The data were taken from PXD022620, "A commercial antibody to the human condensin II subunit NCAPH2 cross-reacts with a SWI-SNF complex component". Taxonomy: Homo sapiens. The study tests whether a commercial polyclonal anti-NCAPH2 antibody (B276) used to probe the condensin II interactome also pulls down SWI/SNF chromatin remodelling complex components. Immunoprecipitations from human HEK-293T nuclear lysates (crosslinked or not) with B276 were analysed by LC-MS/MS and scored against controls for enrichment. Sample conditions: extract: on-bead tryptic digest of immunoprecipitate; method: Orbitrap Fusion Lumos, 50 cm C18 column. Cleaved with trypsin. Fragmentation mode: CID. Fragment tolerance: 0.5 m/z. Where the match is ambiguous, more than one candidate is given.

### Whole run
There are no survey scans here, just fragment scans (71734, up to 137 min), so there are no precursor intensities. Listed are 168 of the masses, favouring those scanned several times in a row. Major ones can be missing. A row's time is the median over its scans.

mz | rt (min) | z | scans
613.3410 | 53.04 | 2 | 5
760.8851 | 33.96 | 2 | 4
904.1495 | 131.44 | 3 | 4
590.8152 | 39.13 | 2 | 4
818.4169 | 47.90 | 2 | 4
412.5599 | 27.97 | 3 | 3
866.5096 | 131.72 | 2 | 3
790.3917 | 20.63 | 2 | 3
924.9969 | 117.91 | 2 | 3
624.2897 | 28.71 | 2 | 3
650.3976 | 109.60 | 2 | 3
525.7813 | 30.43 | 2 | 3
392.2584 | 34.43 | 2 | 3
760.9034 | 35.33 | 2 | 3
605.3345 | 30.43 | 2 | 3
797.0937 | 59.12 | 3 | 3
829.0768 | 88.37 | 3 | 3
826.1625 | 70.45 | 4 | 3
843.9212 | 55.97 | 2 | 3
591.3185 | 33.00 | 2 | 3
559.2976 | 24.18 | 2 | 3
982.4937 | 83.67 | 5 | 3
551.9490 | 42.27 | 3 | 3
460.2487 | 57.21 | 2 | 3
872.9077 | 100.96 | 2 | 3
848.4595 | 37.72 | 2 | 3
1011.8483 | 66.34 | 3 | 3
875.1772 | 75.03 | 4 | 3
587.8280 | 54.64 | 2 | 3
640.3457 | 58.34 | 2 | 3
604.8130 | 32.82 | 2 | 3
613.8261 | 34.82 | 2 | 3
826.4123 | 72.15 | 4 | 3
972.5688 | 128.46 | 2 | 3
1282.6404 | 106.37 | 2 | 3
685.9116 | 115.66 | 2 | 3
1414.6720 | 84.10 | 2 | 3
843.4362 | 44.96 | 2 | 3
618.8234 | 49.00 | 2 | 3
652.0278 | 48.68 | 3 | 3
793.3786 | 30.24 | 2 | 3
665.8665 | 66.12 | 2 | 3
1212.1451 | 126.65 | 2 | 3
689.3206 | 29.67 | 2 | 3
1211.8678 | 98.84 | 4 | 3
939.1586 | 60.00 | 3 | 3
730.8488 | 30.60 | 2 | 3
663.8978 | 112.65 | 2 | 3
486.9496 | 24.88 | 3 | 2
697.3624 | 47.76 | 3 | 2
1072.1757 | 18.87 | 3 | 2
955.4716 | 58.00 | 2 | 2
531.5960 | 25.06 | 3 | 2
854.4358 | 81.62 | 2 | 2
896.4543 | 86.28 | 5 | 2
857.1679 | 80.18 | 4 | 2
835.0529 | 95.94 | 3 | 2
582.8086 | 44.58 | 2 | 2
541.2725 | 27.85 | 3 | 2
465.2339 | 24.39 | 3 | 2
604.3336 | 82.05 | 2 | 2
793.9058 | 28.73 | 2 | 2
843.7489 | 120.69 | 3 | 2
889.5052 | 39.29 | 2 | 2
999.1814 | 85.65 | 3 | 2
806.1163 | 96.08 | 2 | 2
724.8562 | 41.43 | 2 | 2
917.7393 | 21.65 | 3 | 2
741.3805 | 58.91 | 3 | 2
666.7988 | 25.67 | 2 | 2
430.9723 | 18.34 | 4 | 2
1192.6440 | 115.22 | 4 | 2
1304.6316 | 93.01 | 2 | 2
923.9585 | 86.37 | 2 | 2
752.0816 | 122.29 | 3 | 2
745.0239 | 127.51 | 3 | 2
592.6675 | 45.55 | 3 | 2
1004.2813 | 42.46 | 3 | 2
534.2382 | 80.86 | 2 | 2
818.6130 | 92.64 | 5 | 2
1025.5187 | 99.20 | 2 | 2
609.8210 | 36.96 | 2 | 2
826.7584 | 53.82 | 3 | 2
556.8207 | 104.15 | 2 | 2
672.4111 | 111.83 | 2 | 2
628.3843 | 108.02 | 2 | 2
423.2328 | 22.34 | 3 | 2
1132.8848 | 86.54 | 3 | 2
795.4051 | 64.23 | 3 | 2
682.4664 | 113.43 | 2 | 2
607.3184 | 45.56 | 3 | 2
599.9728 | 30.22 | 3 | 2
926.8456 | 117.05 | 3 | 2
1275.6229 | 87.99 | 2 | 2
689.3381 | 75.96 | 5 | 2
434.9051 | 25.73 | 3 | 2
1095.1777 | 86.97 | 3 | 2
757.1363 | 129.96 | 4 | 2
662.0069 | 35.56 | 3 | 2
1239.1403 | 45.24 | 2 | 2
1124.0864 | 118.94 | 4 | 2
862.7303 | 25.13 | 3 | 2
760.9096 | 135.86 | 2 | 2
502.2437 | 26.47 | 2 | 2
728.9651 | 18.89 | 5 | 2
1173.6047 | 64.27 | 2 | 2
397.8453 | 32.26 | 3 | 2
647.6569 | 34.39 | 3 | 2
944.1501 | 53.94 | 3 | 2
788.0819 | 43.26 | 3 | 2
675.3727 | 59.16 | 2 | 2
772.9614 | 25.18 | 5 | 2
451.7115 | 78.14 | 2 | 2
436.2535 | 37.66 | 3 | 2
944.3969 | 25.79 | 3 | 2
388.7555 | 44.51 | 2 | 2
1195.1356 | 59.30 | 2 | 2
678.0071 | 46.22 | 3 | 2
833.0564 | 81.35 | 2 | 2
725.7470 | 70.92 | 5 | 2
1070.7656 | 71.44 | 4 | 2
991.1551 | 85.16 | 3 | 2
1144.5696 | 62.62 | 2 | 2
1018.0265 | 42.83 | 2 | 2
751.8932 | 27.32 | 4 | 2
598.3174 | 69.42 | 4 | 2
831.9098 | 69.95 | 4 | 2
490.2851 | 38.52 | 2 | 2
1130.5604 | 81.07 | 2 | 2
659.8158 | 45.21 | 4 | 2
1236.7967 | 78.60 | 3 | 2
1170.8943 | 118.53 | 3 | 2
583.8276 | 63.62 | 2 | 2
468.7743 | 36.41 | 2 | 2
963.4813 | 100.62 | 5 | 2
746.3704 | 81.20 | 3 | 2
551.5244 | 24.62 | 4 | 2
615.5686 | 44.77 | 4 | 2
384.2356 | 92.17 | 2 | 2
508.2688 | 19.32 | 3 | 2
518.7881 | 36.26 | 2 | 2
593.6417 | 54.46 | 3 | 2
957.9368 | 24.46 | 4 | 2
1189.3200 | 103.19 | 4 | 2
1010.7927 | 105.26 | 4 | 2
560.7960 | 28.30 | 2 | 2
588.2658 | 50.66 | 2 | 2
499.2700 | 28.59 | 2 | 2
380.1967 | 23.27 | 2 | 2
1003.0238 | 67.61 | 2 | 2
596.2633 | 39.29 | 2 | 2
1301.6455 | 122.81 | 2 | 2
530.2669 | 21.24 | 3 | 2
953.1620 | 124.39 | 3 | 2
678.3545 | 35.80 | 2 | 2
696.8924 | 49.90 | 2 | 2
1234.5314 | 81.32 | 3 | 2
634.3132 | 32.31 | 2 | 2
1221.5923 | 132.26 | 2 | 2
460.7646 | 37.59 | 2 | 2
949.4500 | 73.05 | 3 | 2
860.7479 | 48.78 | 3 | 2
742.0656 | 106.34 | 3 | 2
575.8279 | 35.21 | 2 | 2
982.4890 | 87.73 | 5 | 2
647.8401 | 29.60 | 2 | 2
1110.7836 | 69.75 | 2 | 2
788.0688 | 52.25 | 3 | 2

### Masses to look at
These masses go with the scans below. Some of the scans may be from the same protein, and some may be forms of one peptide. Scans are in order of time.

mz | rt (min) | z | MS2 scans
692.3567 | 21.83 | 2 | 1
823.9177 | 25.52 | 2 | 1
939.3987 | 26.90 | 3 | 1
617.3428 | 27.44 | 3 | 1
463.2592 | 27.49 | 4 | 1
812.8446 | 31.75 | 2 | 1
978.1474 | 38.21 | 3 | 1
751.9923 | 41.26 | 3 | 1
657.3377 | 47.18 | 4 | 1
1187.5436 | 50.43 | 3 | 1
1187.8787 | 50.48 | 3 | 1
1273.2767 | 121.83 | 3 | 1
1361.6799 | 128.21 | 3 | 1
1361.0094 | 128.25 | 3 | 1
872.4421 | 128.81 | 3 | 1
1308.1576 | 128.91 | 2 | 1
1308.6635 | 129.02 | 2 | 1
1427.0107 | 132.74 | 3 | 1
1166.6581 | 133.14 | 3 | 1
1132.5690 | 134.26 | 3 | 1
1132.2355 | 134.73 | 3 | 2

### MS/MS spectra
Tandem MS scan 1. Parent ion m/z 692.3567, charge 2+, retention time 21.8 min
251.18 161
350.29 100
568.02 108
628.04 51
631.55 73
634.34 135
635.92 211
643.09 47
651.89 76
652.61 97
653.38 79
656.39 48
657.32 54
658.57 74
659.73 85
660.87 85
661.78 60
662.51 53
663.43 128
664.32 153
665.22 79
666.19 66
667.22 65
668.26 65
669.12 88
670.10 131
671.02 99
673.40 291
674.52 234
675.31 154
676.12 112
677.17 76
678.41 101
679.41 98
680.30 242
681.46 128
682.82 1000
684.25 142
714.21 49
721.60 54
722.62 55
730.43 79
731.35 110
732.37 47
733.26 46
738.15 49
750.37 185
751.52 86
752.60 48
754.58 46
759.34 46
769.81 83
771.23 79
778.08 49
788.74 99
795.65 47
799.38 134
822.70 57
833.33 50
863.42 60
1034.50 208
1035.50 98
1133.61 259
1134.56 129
Assignments: [(663.43, "y6"), (750.37, "y7 +S"), (863.42, "y8 +I"), (1034.50, "y10 +GN"), (1133.61, "y11 +V"), (635.92, "y12++ +H"), (251.18, "b2 +LH"), (350.29, "b3 +V"), (634.34, "b6 +GNI"), (751.52, "y7 M+1"), (1035.50, "y10 M+1"), (1134.56, "y11 M+1")]
Peptide matches:
1) LHVGNISPTCTNK - 90%
From: RNA-binding protein 4 (RBM4, Q9BWF3)

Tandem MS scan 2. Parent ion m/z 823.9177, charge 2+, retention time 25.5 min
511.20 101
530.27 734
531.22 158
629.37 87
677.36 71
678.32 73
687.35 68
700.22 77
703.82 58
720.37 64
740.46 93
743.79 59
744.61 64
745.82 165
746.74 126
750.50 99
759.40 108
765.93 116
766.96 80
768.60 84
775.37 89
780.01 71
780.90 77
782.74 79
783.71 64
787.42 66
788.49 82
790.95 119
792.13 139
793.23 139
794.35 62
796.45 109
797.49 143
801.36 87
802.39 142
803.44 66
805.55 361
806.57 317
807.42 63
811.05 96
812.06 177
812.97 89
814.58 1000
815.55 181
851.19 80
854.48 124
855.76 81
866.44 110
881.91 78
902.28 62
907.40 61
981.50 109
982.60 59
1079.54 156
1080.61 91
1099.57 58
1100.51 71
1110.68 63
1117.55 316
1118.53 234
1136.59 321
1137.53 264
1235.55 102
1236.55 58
Assignments: [(530.27, "y6"), (629.37, "y7 +V"), (797.49, "y9 +PA"), (854.48, "y10 +G"), (1079.54, "y12 +PQ"), (1136.59, "y13 +G"), (1235.55, "y14 +V"), (511.20, "b5"), (1117.55, "b12"), (775.37, "b8-H2O"), (1099.57, "b12-H2O"), (1100.51, "b12-NH3"), (814.58, "p-H2O++"), (531.22, "y6 M+1"), (1080.61, "y12 M+1"), (1137.53, "y13 M+1"), (1236.55, "y14 M+1")]
Peptide matches:
1) GPQEVGPQGPAVPSGGGR - 99%
From: Chromosome transmission fidelity protein 18 homolog (CHTF18, Q8WVB6)

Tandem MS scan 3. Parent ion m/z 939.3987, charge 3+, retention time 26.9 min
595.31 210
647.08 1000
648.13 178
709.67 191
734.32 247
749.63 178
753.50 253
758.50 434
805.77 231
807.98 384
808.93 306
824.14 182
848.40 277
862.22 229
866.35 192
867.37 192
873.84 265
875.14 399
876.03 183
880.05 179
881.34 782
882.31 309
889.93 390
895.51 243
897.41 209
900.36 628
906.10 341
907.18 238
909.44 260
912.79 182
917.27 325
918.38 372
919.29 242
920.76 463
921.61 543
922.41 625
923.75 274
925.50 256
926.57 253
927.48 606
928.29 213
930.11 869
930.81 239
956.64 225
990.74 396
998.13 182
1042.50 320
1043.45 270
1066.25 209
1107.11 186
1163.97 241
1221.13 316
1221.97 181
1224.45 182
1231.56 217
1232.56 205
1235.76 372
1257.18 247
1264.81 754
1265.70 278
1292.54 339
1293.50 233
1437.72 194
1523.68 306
Assignments: [(734.32, "y6"), (848.40, "y7 +N"), (1066.25, "y9 +MS"), (1292.54, "y11 +PE"), (990.74, "y18++"), (1042.50, "y19++ +C"), (1107.11, "y20++ +E"), (1163.97, "y21++ +N"), (1221.13, "y22++ +N"), (1264.81, "y23++ +S"), (881.34, "y24+++ +L"), (1523.68, "b15"), (753.50, "b15-H2O++"), (866.35, "b17-H2O++"), (647.08, "y5 or y11++"), (1293.50, "y11 M+1")]
Peptide matches:
1) SSLSNNECGSLDKTSPEMSNSNNDER at M+1 - 90%
From: Telomere-associated protein RIF1 (RIF1, Q5UIP0)

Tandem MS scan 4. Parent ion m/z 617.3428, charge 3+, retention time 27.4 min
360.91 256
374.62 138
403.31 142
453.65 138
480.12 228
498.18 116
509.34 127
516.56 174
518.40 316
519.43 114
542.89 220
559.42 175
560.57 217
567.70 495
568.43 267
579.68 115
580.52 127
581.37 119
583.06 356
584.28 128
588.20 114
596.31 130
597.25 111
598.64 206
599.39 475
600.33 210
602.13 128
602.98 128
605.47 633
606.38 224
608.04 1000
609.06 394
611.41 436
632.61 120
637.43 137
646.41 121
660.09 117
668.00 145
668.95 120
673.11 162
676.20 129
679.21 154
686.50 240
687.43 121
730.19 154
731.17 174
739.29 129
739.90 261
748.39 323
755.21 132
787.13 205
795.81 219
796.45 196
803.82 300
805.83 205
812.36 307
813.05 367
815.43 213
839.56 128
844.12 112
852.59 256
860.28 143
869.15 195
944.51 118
Assignments: [(686.50, "y6"), (815.43, "y7 +E"), (944.51, "y8 +E"), (755.21, "y13++"), (812.36, "y14++ +D"), (869.15, "y15++ +I"), (498.18, "b4"), (748.39, "b6 +IH"), (403.31, "b7++ +G"), (518.40, "b9++ +TE"), (583.06, "b10++ +E"), (739.29, "b13++ +GQQ"), (852.59, "b15++ +IL"), (687.43, "y6 M+1")]
Peptide matches:
1) IIDRIHGTEEGQQILK - 99%
From: Nuclear mitotic apparatus protein 1 (NUMA1, Q14980)

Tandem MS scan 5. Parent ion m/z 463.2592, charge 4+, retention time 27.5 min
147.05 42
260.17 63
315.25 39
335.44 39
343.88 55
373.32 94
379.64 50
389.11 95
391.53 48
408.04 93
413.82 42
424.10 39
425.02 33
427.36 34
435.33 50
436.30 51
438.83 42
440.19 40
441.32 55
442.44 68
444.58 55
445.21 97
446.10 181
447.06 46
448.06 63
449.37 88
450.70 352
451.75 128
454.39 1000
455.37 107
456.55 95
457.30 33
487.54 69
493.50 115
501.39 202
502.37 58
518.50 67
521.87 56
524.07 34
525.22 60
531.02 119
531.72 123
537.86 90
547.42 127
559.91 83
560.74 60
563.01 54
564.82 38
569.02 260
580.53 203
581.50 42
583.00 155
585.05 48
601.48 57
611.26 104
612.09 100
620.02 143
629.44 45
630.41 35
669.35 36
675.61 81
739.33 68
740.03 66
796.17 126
Assignments: [(147.05, "y1 +K"), (260.17, "y2 +L"), (373.32, "y3 +I"), (501.39, "y4 +Q"), (629.44, "y5 +Q"), (518.50, "b9++"), (583.00, "b10++ +E"), (389.11, "b10+++"), (675.61, "b12++ +GQ"), (450.70, "b12+++"), (493.50, "b13+++ +Q"), (796.17, "b14++ +I"), (569.02, "b15+++ +L"), (502.37, "y4 M+1")]
Peptide matches:
1) IIDRIHGTEEGQQILK - 99%
From: Nuclear mitotic apparatus protein 1 (NUMA1, Q14980)

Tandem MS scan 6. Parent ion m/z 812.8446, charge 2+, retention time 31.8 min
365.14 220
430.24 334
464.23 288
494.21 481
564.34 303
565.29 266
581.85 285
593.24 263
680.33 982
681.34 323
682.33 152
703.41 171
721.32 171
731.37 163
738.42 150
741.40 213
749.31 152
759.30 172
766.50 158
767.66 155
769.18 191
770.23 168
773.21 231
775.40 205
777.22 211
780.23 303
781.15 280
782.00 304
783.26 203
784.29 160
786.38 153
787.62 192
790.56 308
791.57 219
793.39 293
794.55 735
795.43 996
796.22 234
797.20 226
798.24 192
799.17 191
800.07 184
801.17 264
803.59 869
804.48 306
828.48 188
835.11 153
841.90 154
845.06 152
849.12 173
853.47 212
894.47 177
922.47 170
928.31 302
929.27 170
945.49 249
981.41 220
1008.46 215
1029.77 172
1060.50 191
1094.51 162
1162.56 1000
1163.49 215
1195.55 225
Assignments: [(494.21, "y4"), (593.24, "y5 +V"), (680.33, "y6 +S"), (793.39, "y7 +L"), (894.47, "y8 +T"), (1008.46, "y9 +N"), (731.37, "b6"), (945.49, "b8 +TL"), (775.40, "y7-H2O"), (803.59, "p-H2O++"), (681.34, "y6 M+1")]
Peptide matches:
1) NEDEENTLSVDCTR - 90%
From: Cell division control protein 45 homolog (CDC45, O75419)

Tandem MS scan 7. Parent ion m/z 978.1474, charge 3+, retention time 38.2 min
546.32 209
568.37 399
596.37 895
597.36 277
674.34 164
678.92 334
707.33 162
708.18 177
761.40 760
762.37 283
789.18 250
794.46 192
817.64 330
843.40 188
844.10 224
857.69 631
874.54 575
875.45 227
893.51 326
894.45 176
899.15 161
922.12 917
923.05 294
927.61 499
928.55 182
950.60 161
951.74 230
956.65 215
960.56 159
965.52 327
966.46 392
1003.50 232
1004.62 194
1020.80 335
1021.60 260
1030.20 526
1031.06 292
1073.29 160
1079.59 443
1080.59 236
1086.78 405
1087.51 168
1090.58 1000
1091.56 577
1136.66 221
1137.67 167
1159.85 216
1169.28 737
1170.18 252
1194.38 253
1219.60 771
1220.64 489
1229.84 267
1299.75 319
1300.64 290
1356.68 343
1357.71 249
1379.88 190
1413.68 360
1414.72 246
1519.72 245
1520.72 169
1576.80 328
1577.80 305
Assignments: [(546.32, "y6"), (674.34, "y7 +Q"), (761.40, "y8 +S"), (874.54, "y9 +L"), (1003.50, "y10 +E"), (1090.58, "y11 +S"), (1219.60, "y12 +E"), (1413.68, "y14 +GH"), (707.33, "y14++"), (817.64, "y16++ +GY"), (899.15, "y17++ +Y"), (927.61, "y18++ +G"), (1020.80, "y20++ +GE"), (1169.28, "y23++ +PTV"), (596.37, "b6"), (794.46, "b8 +PT"), (893.51, "b9 +V"), (950.60, "b10 +G"), (1079.59, "b11 +E"), (1136.66, "b12 +G"), (1299.75, "b13 +Y"), (678.92, "b14++ +G"), (1519.72, "b15 +Y"), (857.69, "b17++ +GH"), (922.12, "b18++ +E"), (965.52, "b19++ +S"), (1030.20, "b20++ +E"), (1086.78, "b21++ +L"), (1194.38, "b23++ +SQ"), (1229.84, "b24++ +A"), (956.65, "b19-H2O++"), (789.18, "y15++ or b16++"), (1356.68, "y13 or b14"), (1379.88, "b28++ or y28-H2O++"), (1576.80, "y15 or b16"), (597.36, "b6 M+1"), (762.37, "y8 M+1"), (875.45, "y9 M+1"), (894.45, "b9 M+1"), (1080.59, "b11 M+1"), (1091.56, "y11 M+1"), (1137.67, "b12 M+1"), (1220.64, "y12 M+1"), (1300.64, "b13 M+1"), (1414.72, "y14 M+1"), (1520.72, "b15 M+1")]
Peptide matches:
1) RATAPVPTVGEGYGYGHESELSQASAAAR - 99%
From: RNA-binding protein 4 (RBM4, Q9BWF3)

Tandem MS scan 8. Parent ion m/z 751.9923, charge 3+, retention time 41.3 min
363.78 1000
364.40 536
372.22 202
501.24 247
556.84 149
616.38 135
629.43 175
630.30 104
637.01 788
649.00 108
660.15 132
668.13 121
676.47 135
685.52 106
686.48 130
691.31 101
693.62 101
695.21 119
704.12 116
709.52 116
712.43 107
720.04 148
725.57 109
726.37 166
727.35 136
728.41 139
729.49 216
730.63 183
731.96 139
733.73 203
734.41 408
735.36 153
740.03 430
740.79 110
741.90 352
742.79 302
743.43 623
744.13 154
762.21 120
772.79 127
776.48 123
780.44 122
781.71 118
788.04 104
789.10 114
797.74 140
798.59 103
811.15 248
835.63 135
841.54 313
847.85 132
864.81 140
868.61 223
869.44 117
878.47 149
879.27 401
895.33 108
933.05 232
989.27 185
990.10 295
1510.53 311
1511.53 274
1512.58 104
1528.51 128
Assignments: [(501.24, "y3 +YYR"), (629.43, "y4 +K"), (726.37, "y5 +P"), (363.78, "y5++"), (841.54, "y6 +D"), (556.84, "y8++ +RD"), (729.49, "y11++ +DDD"), (811.15, "y12++ +Y"), (933.05, "y14++ +ED"), (660.15, "y15+++ +L"), (1528.51, "b12"), (372.22, "b3-H2O"), (868.61, "y13++ or b14-H2O++")]
Peptide matches:
1) EFLEDYDDDRDDPKYYR - 99%
From: RNA-binding protein 25 (RBM25, P49756)

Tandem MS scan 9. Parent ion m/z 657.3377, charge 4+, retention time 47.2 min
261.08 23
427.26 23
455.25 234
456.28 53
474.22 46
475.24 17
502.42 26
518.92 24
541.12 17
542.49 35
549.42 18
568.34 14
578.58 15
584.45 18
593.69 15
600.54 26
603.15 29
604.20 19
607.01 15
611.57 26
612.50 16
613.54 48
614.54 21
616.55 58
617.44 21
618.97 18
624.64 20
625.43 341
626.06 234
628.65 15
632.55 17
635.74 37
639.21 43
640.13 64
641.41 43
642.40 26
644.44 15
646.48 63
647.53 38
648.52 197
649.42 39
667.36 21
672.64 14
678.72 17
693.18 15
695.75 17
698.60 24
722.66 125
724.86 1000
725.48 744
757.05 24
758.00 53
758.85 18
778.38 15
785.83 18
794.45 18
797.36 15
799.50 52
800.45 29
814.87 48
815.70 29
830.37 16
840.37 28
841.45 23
Assignments: -
Peptide matches: no peptide assigned

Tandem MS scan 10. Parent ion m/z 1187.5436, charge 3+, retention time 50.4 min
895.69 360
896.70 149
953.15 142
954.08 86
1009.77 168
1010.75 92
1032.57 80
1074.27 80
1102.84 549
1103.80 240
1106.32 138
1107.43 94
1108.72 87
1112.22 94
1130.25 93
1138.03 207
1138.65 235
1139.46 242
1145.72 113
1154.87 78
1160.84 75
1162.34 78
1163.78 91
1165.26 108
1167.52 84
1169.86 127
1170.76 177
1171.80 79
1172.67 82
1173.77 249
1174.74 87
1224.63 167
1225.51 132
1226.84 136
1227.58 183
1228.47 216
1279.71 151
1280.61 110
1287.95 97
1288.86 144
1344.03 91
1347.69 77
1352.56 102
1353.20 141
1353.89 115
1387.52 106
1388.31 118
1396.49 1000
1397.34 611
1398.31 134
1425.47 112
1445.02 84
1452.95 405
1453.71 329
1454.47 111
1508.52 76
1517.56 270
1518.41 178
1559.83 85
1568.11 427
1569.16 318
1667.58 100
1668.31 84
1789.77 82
Assignments: [(1032.57, "y9"), (1145.72, "y10 +L"), (1347.69, "y12 +SD"), (1789.77, "y17"), (895.69, "y17++"), (953.15, "y18++ +D"), (1009.77, "y19++ +L"), (1074.27, "y20++ +E"), (1102.84, "y21++ +G"), (1138.03, "y22++ +A"), (1173.77, "y23++ +A"), (1287.95, "y25++ +QT"), (1352.56, "y26++ +E"), (1396.49, "y27++ +S"), (1452.95, "y28++ +I"), (1517.56, "y29++ +E"), (1568.11, "y30++ +T"), (1667.58, "y32++ +AQ")]
Peptide matches:
1) LNAQTEISEQTAAGELDGGNDVSDLHSSEETNTK - 99%
From: Telomere-associated protein RIF1 (RIF1, Q5UIP0)

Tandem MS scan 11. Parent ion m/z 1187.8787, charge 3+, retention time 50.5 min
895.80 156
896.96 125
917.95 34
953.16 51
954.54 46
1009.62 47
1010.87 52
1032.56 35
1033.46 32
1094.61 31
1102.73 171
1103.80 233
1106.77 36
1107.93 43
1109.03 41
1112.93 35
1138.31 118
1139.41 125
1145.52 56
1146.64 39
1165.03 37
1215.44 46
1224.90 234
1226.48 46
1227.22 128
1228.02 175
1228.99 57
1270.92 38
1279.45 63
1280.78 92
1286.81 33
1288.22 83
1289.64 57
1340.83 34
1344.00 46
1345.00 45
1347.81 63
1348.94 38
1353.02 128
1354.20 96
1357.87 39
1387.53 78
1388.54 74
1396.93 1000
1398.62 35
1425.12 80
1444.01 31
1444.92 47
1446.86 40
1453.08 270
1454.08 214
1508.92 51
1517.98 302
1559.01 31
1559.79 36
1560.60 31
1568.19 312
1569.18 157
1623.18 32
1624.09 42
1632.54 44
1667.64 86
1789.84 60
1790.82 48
Assignments: [(1032.56, "y9"), (1145.52, "y10 +L"), (1446.86, "y13 +VSD"), (895.80, "y17++"), (1102.73, "y21++"), (1138.31, "y22++ +A"), (1224.90, "y24++ +TA"), (1353.02, "y26++ +EQ"), (1396.93, "y27++ +S"), (1453.08, "y28++ +I"), (1517.98, "y29++ +E"), (1568.19, "y30++ +T"), (1667.64, "y32++ +AQ"), (1286.81, "b12"), (1146.64, "y10 M+1")]
Peptide matches:
1) LNAQTEISEQTAAGELDGGN[Deamidated]DVSDLHSSEETNTK - 35%
2) LNAQTEISEQTAAGELDGGNDVSDLHSSEETN[Deamidated]TK - 30%
From: Telomere-associated protein RIF1 (RIF1, Q5UIP0), if the peptide is right

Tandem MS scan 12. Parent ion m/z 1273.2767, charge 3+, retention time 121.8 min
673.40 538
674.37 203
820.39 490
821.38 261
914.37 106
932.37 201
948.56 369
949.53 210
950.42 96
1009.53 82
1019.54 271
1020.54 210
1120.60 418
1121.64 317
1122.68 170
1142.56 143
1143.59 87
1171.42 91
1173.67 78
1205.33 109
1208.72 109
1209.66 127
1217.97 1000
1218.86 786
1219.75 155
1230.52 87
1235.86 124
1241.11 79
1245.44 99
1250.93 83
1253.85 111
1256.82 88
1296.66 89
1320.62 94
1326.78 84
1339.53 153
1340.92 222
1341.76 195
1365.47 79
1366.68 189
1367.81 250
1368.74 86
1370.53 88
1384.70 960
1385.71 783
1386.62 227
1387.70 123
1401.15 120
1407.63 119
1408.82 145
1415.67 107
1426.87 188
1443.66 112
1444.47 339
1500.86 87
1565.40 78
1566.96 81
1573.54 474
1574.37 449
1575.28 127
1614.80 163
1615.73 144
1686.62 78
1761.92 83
Assignments: [(673.40, "y7"), (820.39, "y8 +F"), (948.56, "y9 +Q"), (1019.54, "y10 +A"), (1120.60, "y11 +T"), (1320.62, "y13 +TV"), (1407.63, "y14 +S"), (1217.97, "y24++"), (1443.66, "y28++"), (932.37, "b8"), (1142.56, "b10 +PI"), (1384.70, "b12 +EI"), (1573.54, "b29++"), (1208.72, "y24-H2O++"), (914.37, "b8-H2O"), (1366.68, "b12-H2O"), (1426.87, "b27-H2O++"), (674.37, "y7 M+1"), (821.38, "y8 M+1"), (949.53, "y9 M+1"), (1020.54, "y10 M+1"), (1121.64, "y11 M+1"), (1143.59, "b10 M+1"), (1385.71, "b12 M+1")]
Peptide matches:
1) VTEDENDEPIEIPSEDDGTVLLSTVTAQFPGACGLR - 90%
From: TAR DNA-binding protein 43 (TARDBP, Q13148)

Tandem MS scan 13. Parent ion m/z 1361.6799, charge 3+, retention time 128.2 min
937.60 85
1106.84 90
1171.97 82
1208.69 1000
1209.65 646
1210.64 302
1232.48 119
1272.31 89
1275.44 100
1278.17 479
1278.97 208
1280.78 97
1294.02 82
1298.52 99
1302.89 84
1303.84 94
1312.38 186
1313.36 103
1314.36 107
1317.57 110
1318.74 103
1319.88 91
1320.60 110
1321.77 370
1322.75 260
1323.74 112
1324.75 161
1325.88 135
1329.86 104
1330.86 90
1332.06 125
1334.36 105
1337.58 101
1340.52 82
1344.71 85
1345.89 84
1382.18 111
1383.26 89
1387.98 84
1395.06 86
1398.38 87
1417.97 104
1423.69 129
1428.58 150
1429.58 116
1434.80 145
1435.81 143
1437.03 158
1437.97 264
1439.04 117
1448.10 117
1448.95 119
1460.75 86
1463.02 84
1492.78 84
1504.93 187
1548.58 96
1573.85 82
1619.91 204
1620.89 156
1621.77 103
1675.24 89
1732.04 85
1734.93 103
Assignments: [(1208.69, "y11"), (1321.77, "y12 +L"), (1434.80, "y13 +L"), (1619.91, "y15 +GQ"), (1734.93, "y16 +D"), (1448.10, "y26++"), (1675.24, "y30++"), (1302.89, "b12"), (1209.65, "y11 M+1"), (1322.75, "y12 M+1"), (1435.81, "y13 M+1"), (1620.89, "y15 M+1")]
Peptide matches:
1) SYPGSQLDILIDQGKDDQFLLDGQLLPDNFIAACTEK at M+2 - 30%
2) SYPGSQLDILIDQGKDDQ[+0.9840]FLLDGQLLPDNFIAACTEK at M+1 - 20%
3) SYPGSQLDILIDQ[+0.9840]GKDDQFLLDGQLLPDNFIAACTEK at M+1 - 20%
4) SYPGSQLDILIDQGKDDQFLLDGQLLPDN[+0.9840]FIAACTEK at M+1 - 5%
From: S-formylglutathione hydrolase (ESD, P10768), if the peptide is right

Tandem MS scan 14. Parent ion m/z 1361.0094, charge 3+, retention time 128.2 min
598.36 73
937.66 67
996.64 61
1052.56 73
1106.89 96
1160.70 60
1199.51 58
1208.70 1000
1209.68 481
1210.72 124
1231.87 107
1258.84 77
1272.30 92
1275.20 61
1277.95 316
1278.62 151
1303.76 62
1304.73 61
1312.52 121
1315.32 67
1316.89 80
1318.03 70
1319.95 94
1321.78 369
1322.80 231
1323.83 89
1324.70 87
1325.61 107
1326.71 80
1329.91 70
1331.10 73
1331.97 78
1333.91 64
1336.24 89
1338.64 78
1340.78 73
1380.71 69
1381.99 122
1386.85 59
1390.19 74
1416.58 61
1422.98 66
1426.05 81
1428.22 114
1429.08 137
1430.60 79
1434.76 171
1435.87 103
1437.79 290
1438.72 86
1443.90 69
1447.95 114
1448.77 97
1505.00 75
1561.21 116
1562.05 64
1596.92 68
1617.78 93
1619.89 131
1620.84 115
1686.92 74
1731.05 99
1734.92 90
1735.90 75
Assignments: [(996.64, "y9"), (1208.70, "y11 +PD"), (1321.78, "y12 +L"), (1434.76, "y13 +L"), (1619.89, "y15 +GQ"), (1734.92, "y16 +D"), (1390.19, "y25++"), (1447.95, "y26++ +D"), (1561.21, "y28++ +LI"), (1617.78, "y29++ +I"), (1277.95, "y35+++"), (1231.87, "b22++"), (1380.71, "b25++ +GQL"), (1303.76, "y12-H2O"), (1315.32, "b24-H2O++"), (1209.68, "y11 M+1"), (1322.80, "y12 M+1"), (1435.87, "y13 M+1"), (1620.84, "y15 M+1"), (1735.90, "y16 M+1")]
Peptide matches:
1) SYPGSQLDILIDQGKDDQFLLDGQLLPDNFIAACTEK - 90%
From: S-formylglutathione hydrolase (ESD, P10768)

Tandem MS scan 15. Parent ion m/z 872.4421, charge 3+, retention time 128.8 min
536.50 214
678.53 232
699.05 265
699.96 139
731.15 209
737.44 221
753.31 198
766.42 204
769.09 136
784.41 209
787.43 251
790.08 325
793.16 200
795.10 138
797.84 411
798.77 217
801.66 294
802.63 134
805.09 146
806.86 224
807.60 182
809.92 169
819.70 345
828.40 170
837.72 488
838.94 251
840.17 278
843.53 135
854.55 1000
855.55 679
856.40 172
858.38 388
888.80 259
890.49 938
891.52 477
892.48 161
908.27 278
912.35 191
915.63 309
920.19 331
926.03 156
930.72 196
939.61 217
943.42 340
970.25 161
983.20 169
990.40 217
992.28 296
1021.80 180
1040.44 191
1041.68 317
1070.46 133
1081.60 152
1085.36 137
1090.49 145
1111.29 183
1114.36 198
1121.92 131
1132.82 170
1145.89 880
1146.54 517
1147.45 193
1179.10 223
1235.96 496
Assignments: [(787.43, "y7"), (890.49, "y8 +C"), (990.40, "y18++"), (536.50, "b5"), (784.41, "b7 +TF"), (806.86, "b15++"), (943.42, "b18++ +LCG"), (854.55, "b16-H2O++"), (1090.49, "y10 or y20++"), (891.52, "y8 M+1")]
Peptide matches:
1) AFAFVTFADDQIAQSLCGEDLIIK - 90%
From: TAR DNA-binding protein 43 (TARDBP, Q13148)

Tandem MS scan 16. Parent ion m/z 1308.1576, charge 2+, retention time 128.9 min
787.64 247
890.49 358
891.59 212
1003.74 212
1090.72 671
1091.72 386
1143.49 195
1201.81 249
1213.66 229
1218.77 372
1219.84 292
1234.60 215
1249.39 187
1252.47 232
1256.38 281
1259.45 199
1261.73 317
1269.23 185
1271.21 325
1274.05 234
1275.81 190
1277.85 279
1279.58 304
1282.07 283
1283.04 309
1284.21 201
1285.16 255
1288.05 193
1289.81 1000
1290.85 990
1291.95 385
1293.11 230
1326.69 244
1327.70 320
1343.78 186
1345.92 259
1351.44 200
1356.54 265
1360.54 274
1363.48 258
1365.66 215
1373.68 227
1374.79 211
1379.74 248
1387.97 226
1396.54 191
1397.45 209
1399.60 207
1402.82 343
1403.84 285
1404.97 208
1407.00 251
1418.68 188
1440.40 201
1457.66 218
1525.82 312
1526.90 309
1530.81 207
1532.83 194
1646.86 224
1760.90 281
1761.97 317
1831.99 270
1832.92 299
Assignments: [(787.64, "y7"), (890.49, "y8 +C"), (1003.74, "y9 +L"), (1090.72, "y10 +S"), (1218.77, "y11 +Q"), (1289.81, "y12 +A"), (1402.82, "y13 +I"), (1530.81, "y14 +Q"), (1760.90, "y16 +DD"), (1831.99, "y17 +A"), (1213.66, "b11"), (1326.69, "b12 +I"), (1525.82, "b14 +AQ"), (1379.74, "b13-H2O"), (891.59, "y8 M+1"), (1091.72, "y10 M+1"), (1219.84, "y11 M+1"), (1290.85, "y12 M+1"), (1403.84, "y13 M+1"), (1526.90, "b14 M+1"), (1761.97, "y16 M+1"), (1832.92, "y17 M+1")]
Peptide matches:
1) AFAFVTFADDQIAQSLCGEDLIIK - 90%
From: TAR DNA-binding protein 43 (TARDBP, Q13148)

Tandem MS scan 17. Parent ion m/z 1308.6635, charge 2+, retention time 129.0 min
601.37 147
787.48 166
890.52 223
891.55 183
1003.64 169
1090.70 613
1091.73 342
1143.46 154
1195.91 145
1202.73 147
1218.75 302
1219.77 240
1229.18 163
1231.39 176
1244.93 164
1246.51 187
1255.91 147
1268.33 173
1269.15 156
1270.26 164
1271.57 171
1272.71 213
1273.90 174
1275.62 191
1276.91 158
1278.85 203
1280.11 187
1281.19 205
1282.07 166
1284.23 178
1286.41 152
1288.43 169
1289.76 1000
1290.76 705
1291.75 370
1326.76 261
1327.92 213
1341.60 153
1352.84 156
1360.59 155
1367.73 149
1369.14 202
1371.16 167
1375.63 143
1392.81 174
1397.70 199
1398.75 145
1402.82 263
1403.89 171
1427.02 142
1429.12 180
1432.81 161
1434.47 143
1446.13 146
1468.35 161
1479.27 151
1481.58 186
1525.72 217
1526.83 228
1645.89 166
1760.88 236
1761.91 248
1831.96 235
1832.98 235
Assignments: [(601.37, "y5"), (787.48, "y7 +GE"), (890.52, "y8 +C"), (1003.64, "y9 +L"), (1090.70, "y10 +S"), (1218.75, "y11 +Q"), (1289.76, "y12 +A"), (1402.82, "y13 +I"), (1645.89, "y15 +DQ"), (1760.88, "y16 +D"), (1831.96, "y17 +A"), (1326.76, "b12"), (1397.70, "b13 +A"), (1525.72, "b14 +Q"), (1272.71, "y12-NH3 or y23++"), (1091.73, "y10 M+1"), (1219.77, "y11 M+1"), (1290.76, "y12 M+1"), (1327.92, "b12 M+1"), (1398.75, "b13 M+1"), (1403.89, "y13 M+1"), (1526.83, "b14 M+1"), (1761.91, "y16 M+1"), (1832.98, "y17 M+1")]
Peptide matches:
1) AFAFVTFADDQIAQSLCGEDLIIK at M+1 - 90%
From: TAR DNA-binding protein 43 (TARDBP, Q13148)

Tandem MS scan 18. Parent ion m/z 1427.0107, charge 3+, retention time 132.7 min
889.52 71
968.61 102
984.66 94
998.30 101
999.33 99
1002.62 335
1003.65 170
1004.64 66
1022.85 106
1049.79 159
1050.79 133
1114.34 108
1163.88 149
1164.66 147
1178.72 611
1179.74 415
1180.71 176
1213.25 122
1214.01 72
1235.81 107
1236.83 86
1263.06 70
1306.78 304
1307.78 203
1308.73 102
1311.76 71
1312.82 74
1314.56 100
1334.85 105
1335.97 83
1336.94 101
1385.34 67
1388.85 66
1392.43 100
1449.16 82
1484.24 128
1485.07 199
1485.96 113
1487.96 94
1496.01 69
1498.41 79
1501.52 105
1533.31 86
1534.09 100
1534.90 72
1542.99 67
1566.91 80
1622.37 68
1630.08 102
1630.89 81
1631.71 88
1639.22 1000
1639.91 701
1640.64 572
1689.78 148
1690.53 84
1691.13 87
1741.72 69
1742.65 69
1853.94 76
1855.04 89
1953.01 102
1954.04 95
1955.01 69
Assignments: [(968.61, "y8"), (1178.72, "y10 +PI"), (1306.78, "y11 +Q"), (1566.91, "y13 +FI"), (998.30, "y17++"), (1049.79, "y18++ +C"), (1114.34, "y19++ +E"), (1163.88, "y20++ +V"), (1213.25, "y21++ +V"), (1263.06, "y22++ +V"), (1484.24, "y27++"), (1639.22, "y30++ +PPD"), (1689.78, "y31++ +T"), (1002.62, "b9"), (1311.76, "b12 +PPD"), (1853.94, "b18"), (1953.01, "b19 +V"), (1630.08, "y30-H2O++"), (984.66, "b9-H2O"), (1003.65, "b9 M+1"), (1179.74, "y10 M+1"), (1307.78, "y11 M+1"), (1855.04, "b18 M+1"), (1954.04, "b19 M+1")]
Peptide matches:
1) EILAEELCTPPDPGAAFVVVECPDESFIQPICENATFQR at M+1 - 60%
2) EILAEELCTPPDPGAAFVVVECPDESFIQ[+0.9840]PICENATFQR - 15%
3) EILAEELCTPPDPGAAFVVVECPDESFIQPICEN[+0.9840]ATFQR - 10%
From: Zinc phosphodiesterase ELAC protein 2 (ELAC2, Q9BQ52)

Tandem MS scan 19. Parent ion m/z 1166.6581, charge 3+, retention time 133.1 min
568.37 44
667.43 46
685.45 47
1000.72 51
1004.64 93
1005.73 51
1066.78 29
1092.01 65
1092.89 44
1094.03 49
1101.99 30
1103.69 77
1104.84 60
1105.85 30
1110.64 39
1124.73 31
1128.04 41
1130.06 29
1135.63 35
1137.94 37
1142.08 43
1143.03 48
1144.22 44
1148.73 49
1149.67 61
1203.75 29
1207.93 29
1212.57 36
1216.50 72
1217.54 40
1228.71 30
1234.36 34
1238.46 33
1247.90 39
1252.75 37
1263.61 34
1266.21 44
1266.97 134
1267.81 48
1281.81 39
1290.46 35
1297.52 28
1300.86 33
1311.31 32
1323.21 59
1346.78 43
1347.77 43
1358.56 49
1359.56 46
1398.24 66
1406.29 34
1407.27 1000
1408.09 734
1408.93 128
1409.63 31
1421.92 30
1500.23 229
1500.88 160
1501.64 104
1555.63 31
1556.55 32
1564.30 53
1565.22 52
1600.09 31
Assignments: [(1004.64, "y8"), (1103.69, "y9 +V"), (1346.78, "y12 +GSV"), (1358.56, "y25++"), (1407.27, "y26++ +P"), (1500.23, "y27++ +W"), (685.45, "b6"), (667.43, "b6-H2O"), (1005.73, "y8 M+1"), (1347.77, "y12 M+1")]
Peptide matches:
1) VSIAQWPALTFTPLVDKLGLGSVVPVEYLLDR at M+1 - 90%
From: Lysine-specific demethylase 3B (KDM3B, Q7LBC6)

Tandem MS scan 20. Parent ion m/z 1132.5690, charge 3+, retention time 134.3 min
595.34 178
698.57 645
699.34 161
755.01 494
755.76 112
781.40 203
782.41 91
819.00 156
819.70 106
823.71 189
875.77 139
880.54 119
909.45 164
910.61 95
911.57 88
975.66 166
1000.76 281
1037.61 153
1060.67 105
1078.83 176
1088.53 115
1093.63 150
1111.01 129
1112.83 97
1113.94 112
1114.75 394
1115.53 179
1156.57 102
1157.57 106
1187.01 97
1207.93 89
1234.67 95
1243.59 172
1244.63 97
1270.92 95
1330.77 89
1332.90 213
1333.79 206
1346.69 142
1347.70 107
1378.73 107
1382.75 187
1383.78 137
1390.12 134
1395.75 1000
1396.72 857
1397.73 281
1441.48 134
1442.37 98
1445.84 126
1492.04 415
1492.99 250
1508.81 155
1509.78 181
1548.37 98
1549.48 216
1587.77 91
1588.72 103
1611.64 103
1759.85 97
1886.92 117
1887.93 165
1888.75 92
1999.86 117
Assignments: [(595.34, "y4"), (781.40, "y6 +SV"), (909.45, "y7 +Q"), (1037.61, "y8 +Q"), (1395.75, "y11 +PNF"), (698.57, "y11++"), (1508.81, "y12 +L"), (755.01, "y12++"), (819.00, "y13++ +Q"), (875.77, "y14++ +L"), (975.66, "y16++ +EA"), (1332.90, "y22++"), (1390.12, "y23++ +N"), (1441.48, "y24++ +C"), (1492.04, "y25++ +T"), (1548.37, "y26++ +I"), (1346.69, "b12"), (1445.84, "b13 +V"), (823.71, "b15++ +EA"), (1886.92, "b17 +LQ"), (1999.86, "b18 +L"), (1000.76, "b18++"), (1243.59, "b22++"), (1378.73, "y11-NH3"), (1234.67, "b22-H2O++"), (782.41, "y6 M+1"), (910.61, "y7 M+1"), (1347.70, "b12 M+1"), (1396.72, "y11 M+1"), (1509.78, "y12 M+1"), (1887.93, "b17 M+1")]
Peptide matches:
1) DAIITCNPEEFIVEALQLPNFQQSVQEYR at M+1 - 80%
2) DAIITCN[+0.9840]PEEFIVEALQLPNFQQSVQEYR - 10%
From: Zinc phosphodiesterase ELAC protein 2 (ELAC2, Q9BQ52)

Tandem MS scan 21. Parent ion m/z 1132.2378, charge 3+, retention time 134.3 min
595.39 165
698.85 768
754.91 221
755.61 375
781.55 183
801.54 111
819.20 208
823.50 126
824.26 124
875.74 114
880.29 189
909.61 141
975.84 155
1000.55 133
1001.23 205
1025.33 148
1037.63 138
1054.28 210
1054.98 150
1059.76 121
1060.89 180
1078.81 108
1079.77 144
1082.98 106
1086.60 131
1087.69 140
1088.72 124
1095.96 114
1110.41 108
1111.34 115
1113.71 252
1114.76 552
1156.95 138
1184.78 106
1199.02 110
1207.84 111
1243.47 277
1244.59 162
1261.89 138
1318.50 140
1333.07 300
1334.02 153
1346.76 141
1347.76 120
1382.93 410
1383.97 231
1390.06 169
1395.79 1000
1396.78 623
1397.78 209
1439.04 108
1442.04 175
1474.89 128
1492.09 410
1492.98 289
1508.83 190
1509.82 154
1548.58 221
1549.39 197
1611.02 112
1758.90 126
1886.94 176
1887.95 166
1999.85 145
Assignments: [(595.39, "y4"), (781.55, "y6 +SV"), (909.61, "y7 +Q"), (1037.63, "y8 +Q"), (1184.78, "y9 +F"), (1395.79, "y11 +PN"), (1508.83, "y12 +L"), (819.20, "y13++ +Q"), (875.74, "y14++ +L"), (975.84, "y16++ +EA"), (1025.33, "y17++ +V"), (1333.07, "y22++"), (1390.06, "y23++ +N"), (1492.09, "y25++ +TC"), (1548.58, "y26++ +I"), (1086.60, "b10"), (1346.76, "b12 +FI"), (823.50, "b15++ +VEA"), (1758.90, "b16 +L"), (880.29, "b16++"), (1886.94, "b17 +Q"), (1000.55, "b18++ +L"), (1611.02, "b28++"), (1347.76, "b12 M+1"), (1396.78, "y11 M+1"), (1509.82, "y12 M+1"), (1887.95, "b17 M+1")]
Peptide matches:
1) DAIITCNPEEFIVEALQLPNFQQSVQEYR - 90%
From: Zinc phosphodiesterase ELAC protein 2 (ELAC2, Q9BQ52)

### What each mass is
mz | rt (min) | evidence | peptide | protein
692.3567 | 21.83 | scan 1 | LHVGNISPTCTNK | RBM4
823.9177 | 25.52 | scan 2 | GPQEVGPQGPAVPSGGGR | CHTF18
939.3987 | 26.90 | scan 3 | SSLSNNECGSLDKTSPEMSNSNNDER at M+1 | RIF1
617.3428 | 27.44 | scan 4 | IIDRIHGTEEGQQILK | NUMA1
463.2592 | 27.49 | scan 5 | IIDRIHGTEEGQQILK | NUMA1
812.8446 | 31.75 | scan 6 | NEDEENTLSVDCTR | CDC45
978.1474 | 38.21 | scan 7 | RATAPVPTVGEGYGYGHESELSQASAAAR | RBM4
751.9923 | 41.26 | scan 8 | EFLEDYDDDRDDPKYYR | RBM25
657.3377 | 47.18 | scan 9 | unknown | -
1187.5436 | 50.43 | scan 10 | LNAQTEISEQTAAGELDGGNDVSDLHSSEETNTK | RIF1
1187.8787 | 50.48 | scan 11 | LNAQTEISEQTAAGELDGGN[Deamidated]DVSDLHSSEETNTK (only a guess) | RIF1, if the peptide is right
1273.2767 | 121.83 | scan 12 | VTEDENDEPIEIPSEDDGTVLLSTVTAQFPGACGLR | TARDBP
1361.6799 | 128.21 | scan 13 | SYPGSQLDILIDQGKDDQFLLDGQLLPDNFIAACTEK at M+2 (only a guess) | ESD, if the peptide is right
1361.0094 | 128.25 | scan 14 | SYPGSQLDILIDQGKDDQFLLDGQLLPDNFIAACTEK | ESD
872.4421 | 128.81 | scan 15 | AFAFVTFADDQIAQSLCGEDLIIK | TARDBP
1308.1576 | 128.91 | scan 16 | AFAFVTFADDQIAQSLCGEDLIIK | TARDBP
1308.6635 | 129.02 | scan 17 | AFAFVTFADDQIAQSLCGEDLIIK at M+1 | TARDBP
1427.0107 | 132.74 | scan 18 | EILAEELCTPPDPGAAFVVVECPDESFIQPICENATFQR at M+1 (uncertain) | ELAC2
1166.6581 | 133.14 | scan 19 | VSIAQWPALTFTPLVDKLGLGSVVPVEYLLDR at M+1 | KDM3B
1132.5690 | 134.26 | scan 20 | DAIITCNPEEFIVEALQLPNFQQSVQEYR at M+1 (uncertain) | ELAC2
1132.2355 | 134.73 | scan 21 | DAIITCNPEEFIVEALQLPNFQQSVQEYR | ELAC2

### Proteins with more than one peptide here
- Scans 1 and 7: 2 peptides of RNA-binding protein 4 (RBM4, Q9BWF3). These scans cover residues 80-92 and 313-341 of its 364 residues.
- Scans 3 and 10: 2 peptides of Telomere-associated protein RIF1 (RIF1, Q5UIP0). These scans cover residues 1148-1173 and 1984-2017 of its 2472 residues. Scan 11 may belong here too.
- Scans 12, 15, 16 and 17: 2 peptides of TAR DNA-binding protein 43 (TARDBP, Q13148). These scans cover residues 7-42 and 228-251 of its 414 residues.
- Scans 18, 20 and 21: 2 peptides of Zinc phosphodiesterase ELAC protein 2 (ELAC2, Q9BQ52). These scans cover residues 290-328 and 436-464 of its 826 residues.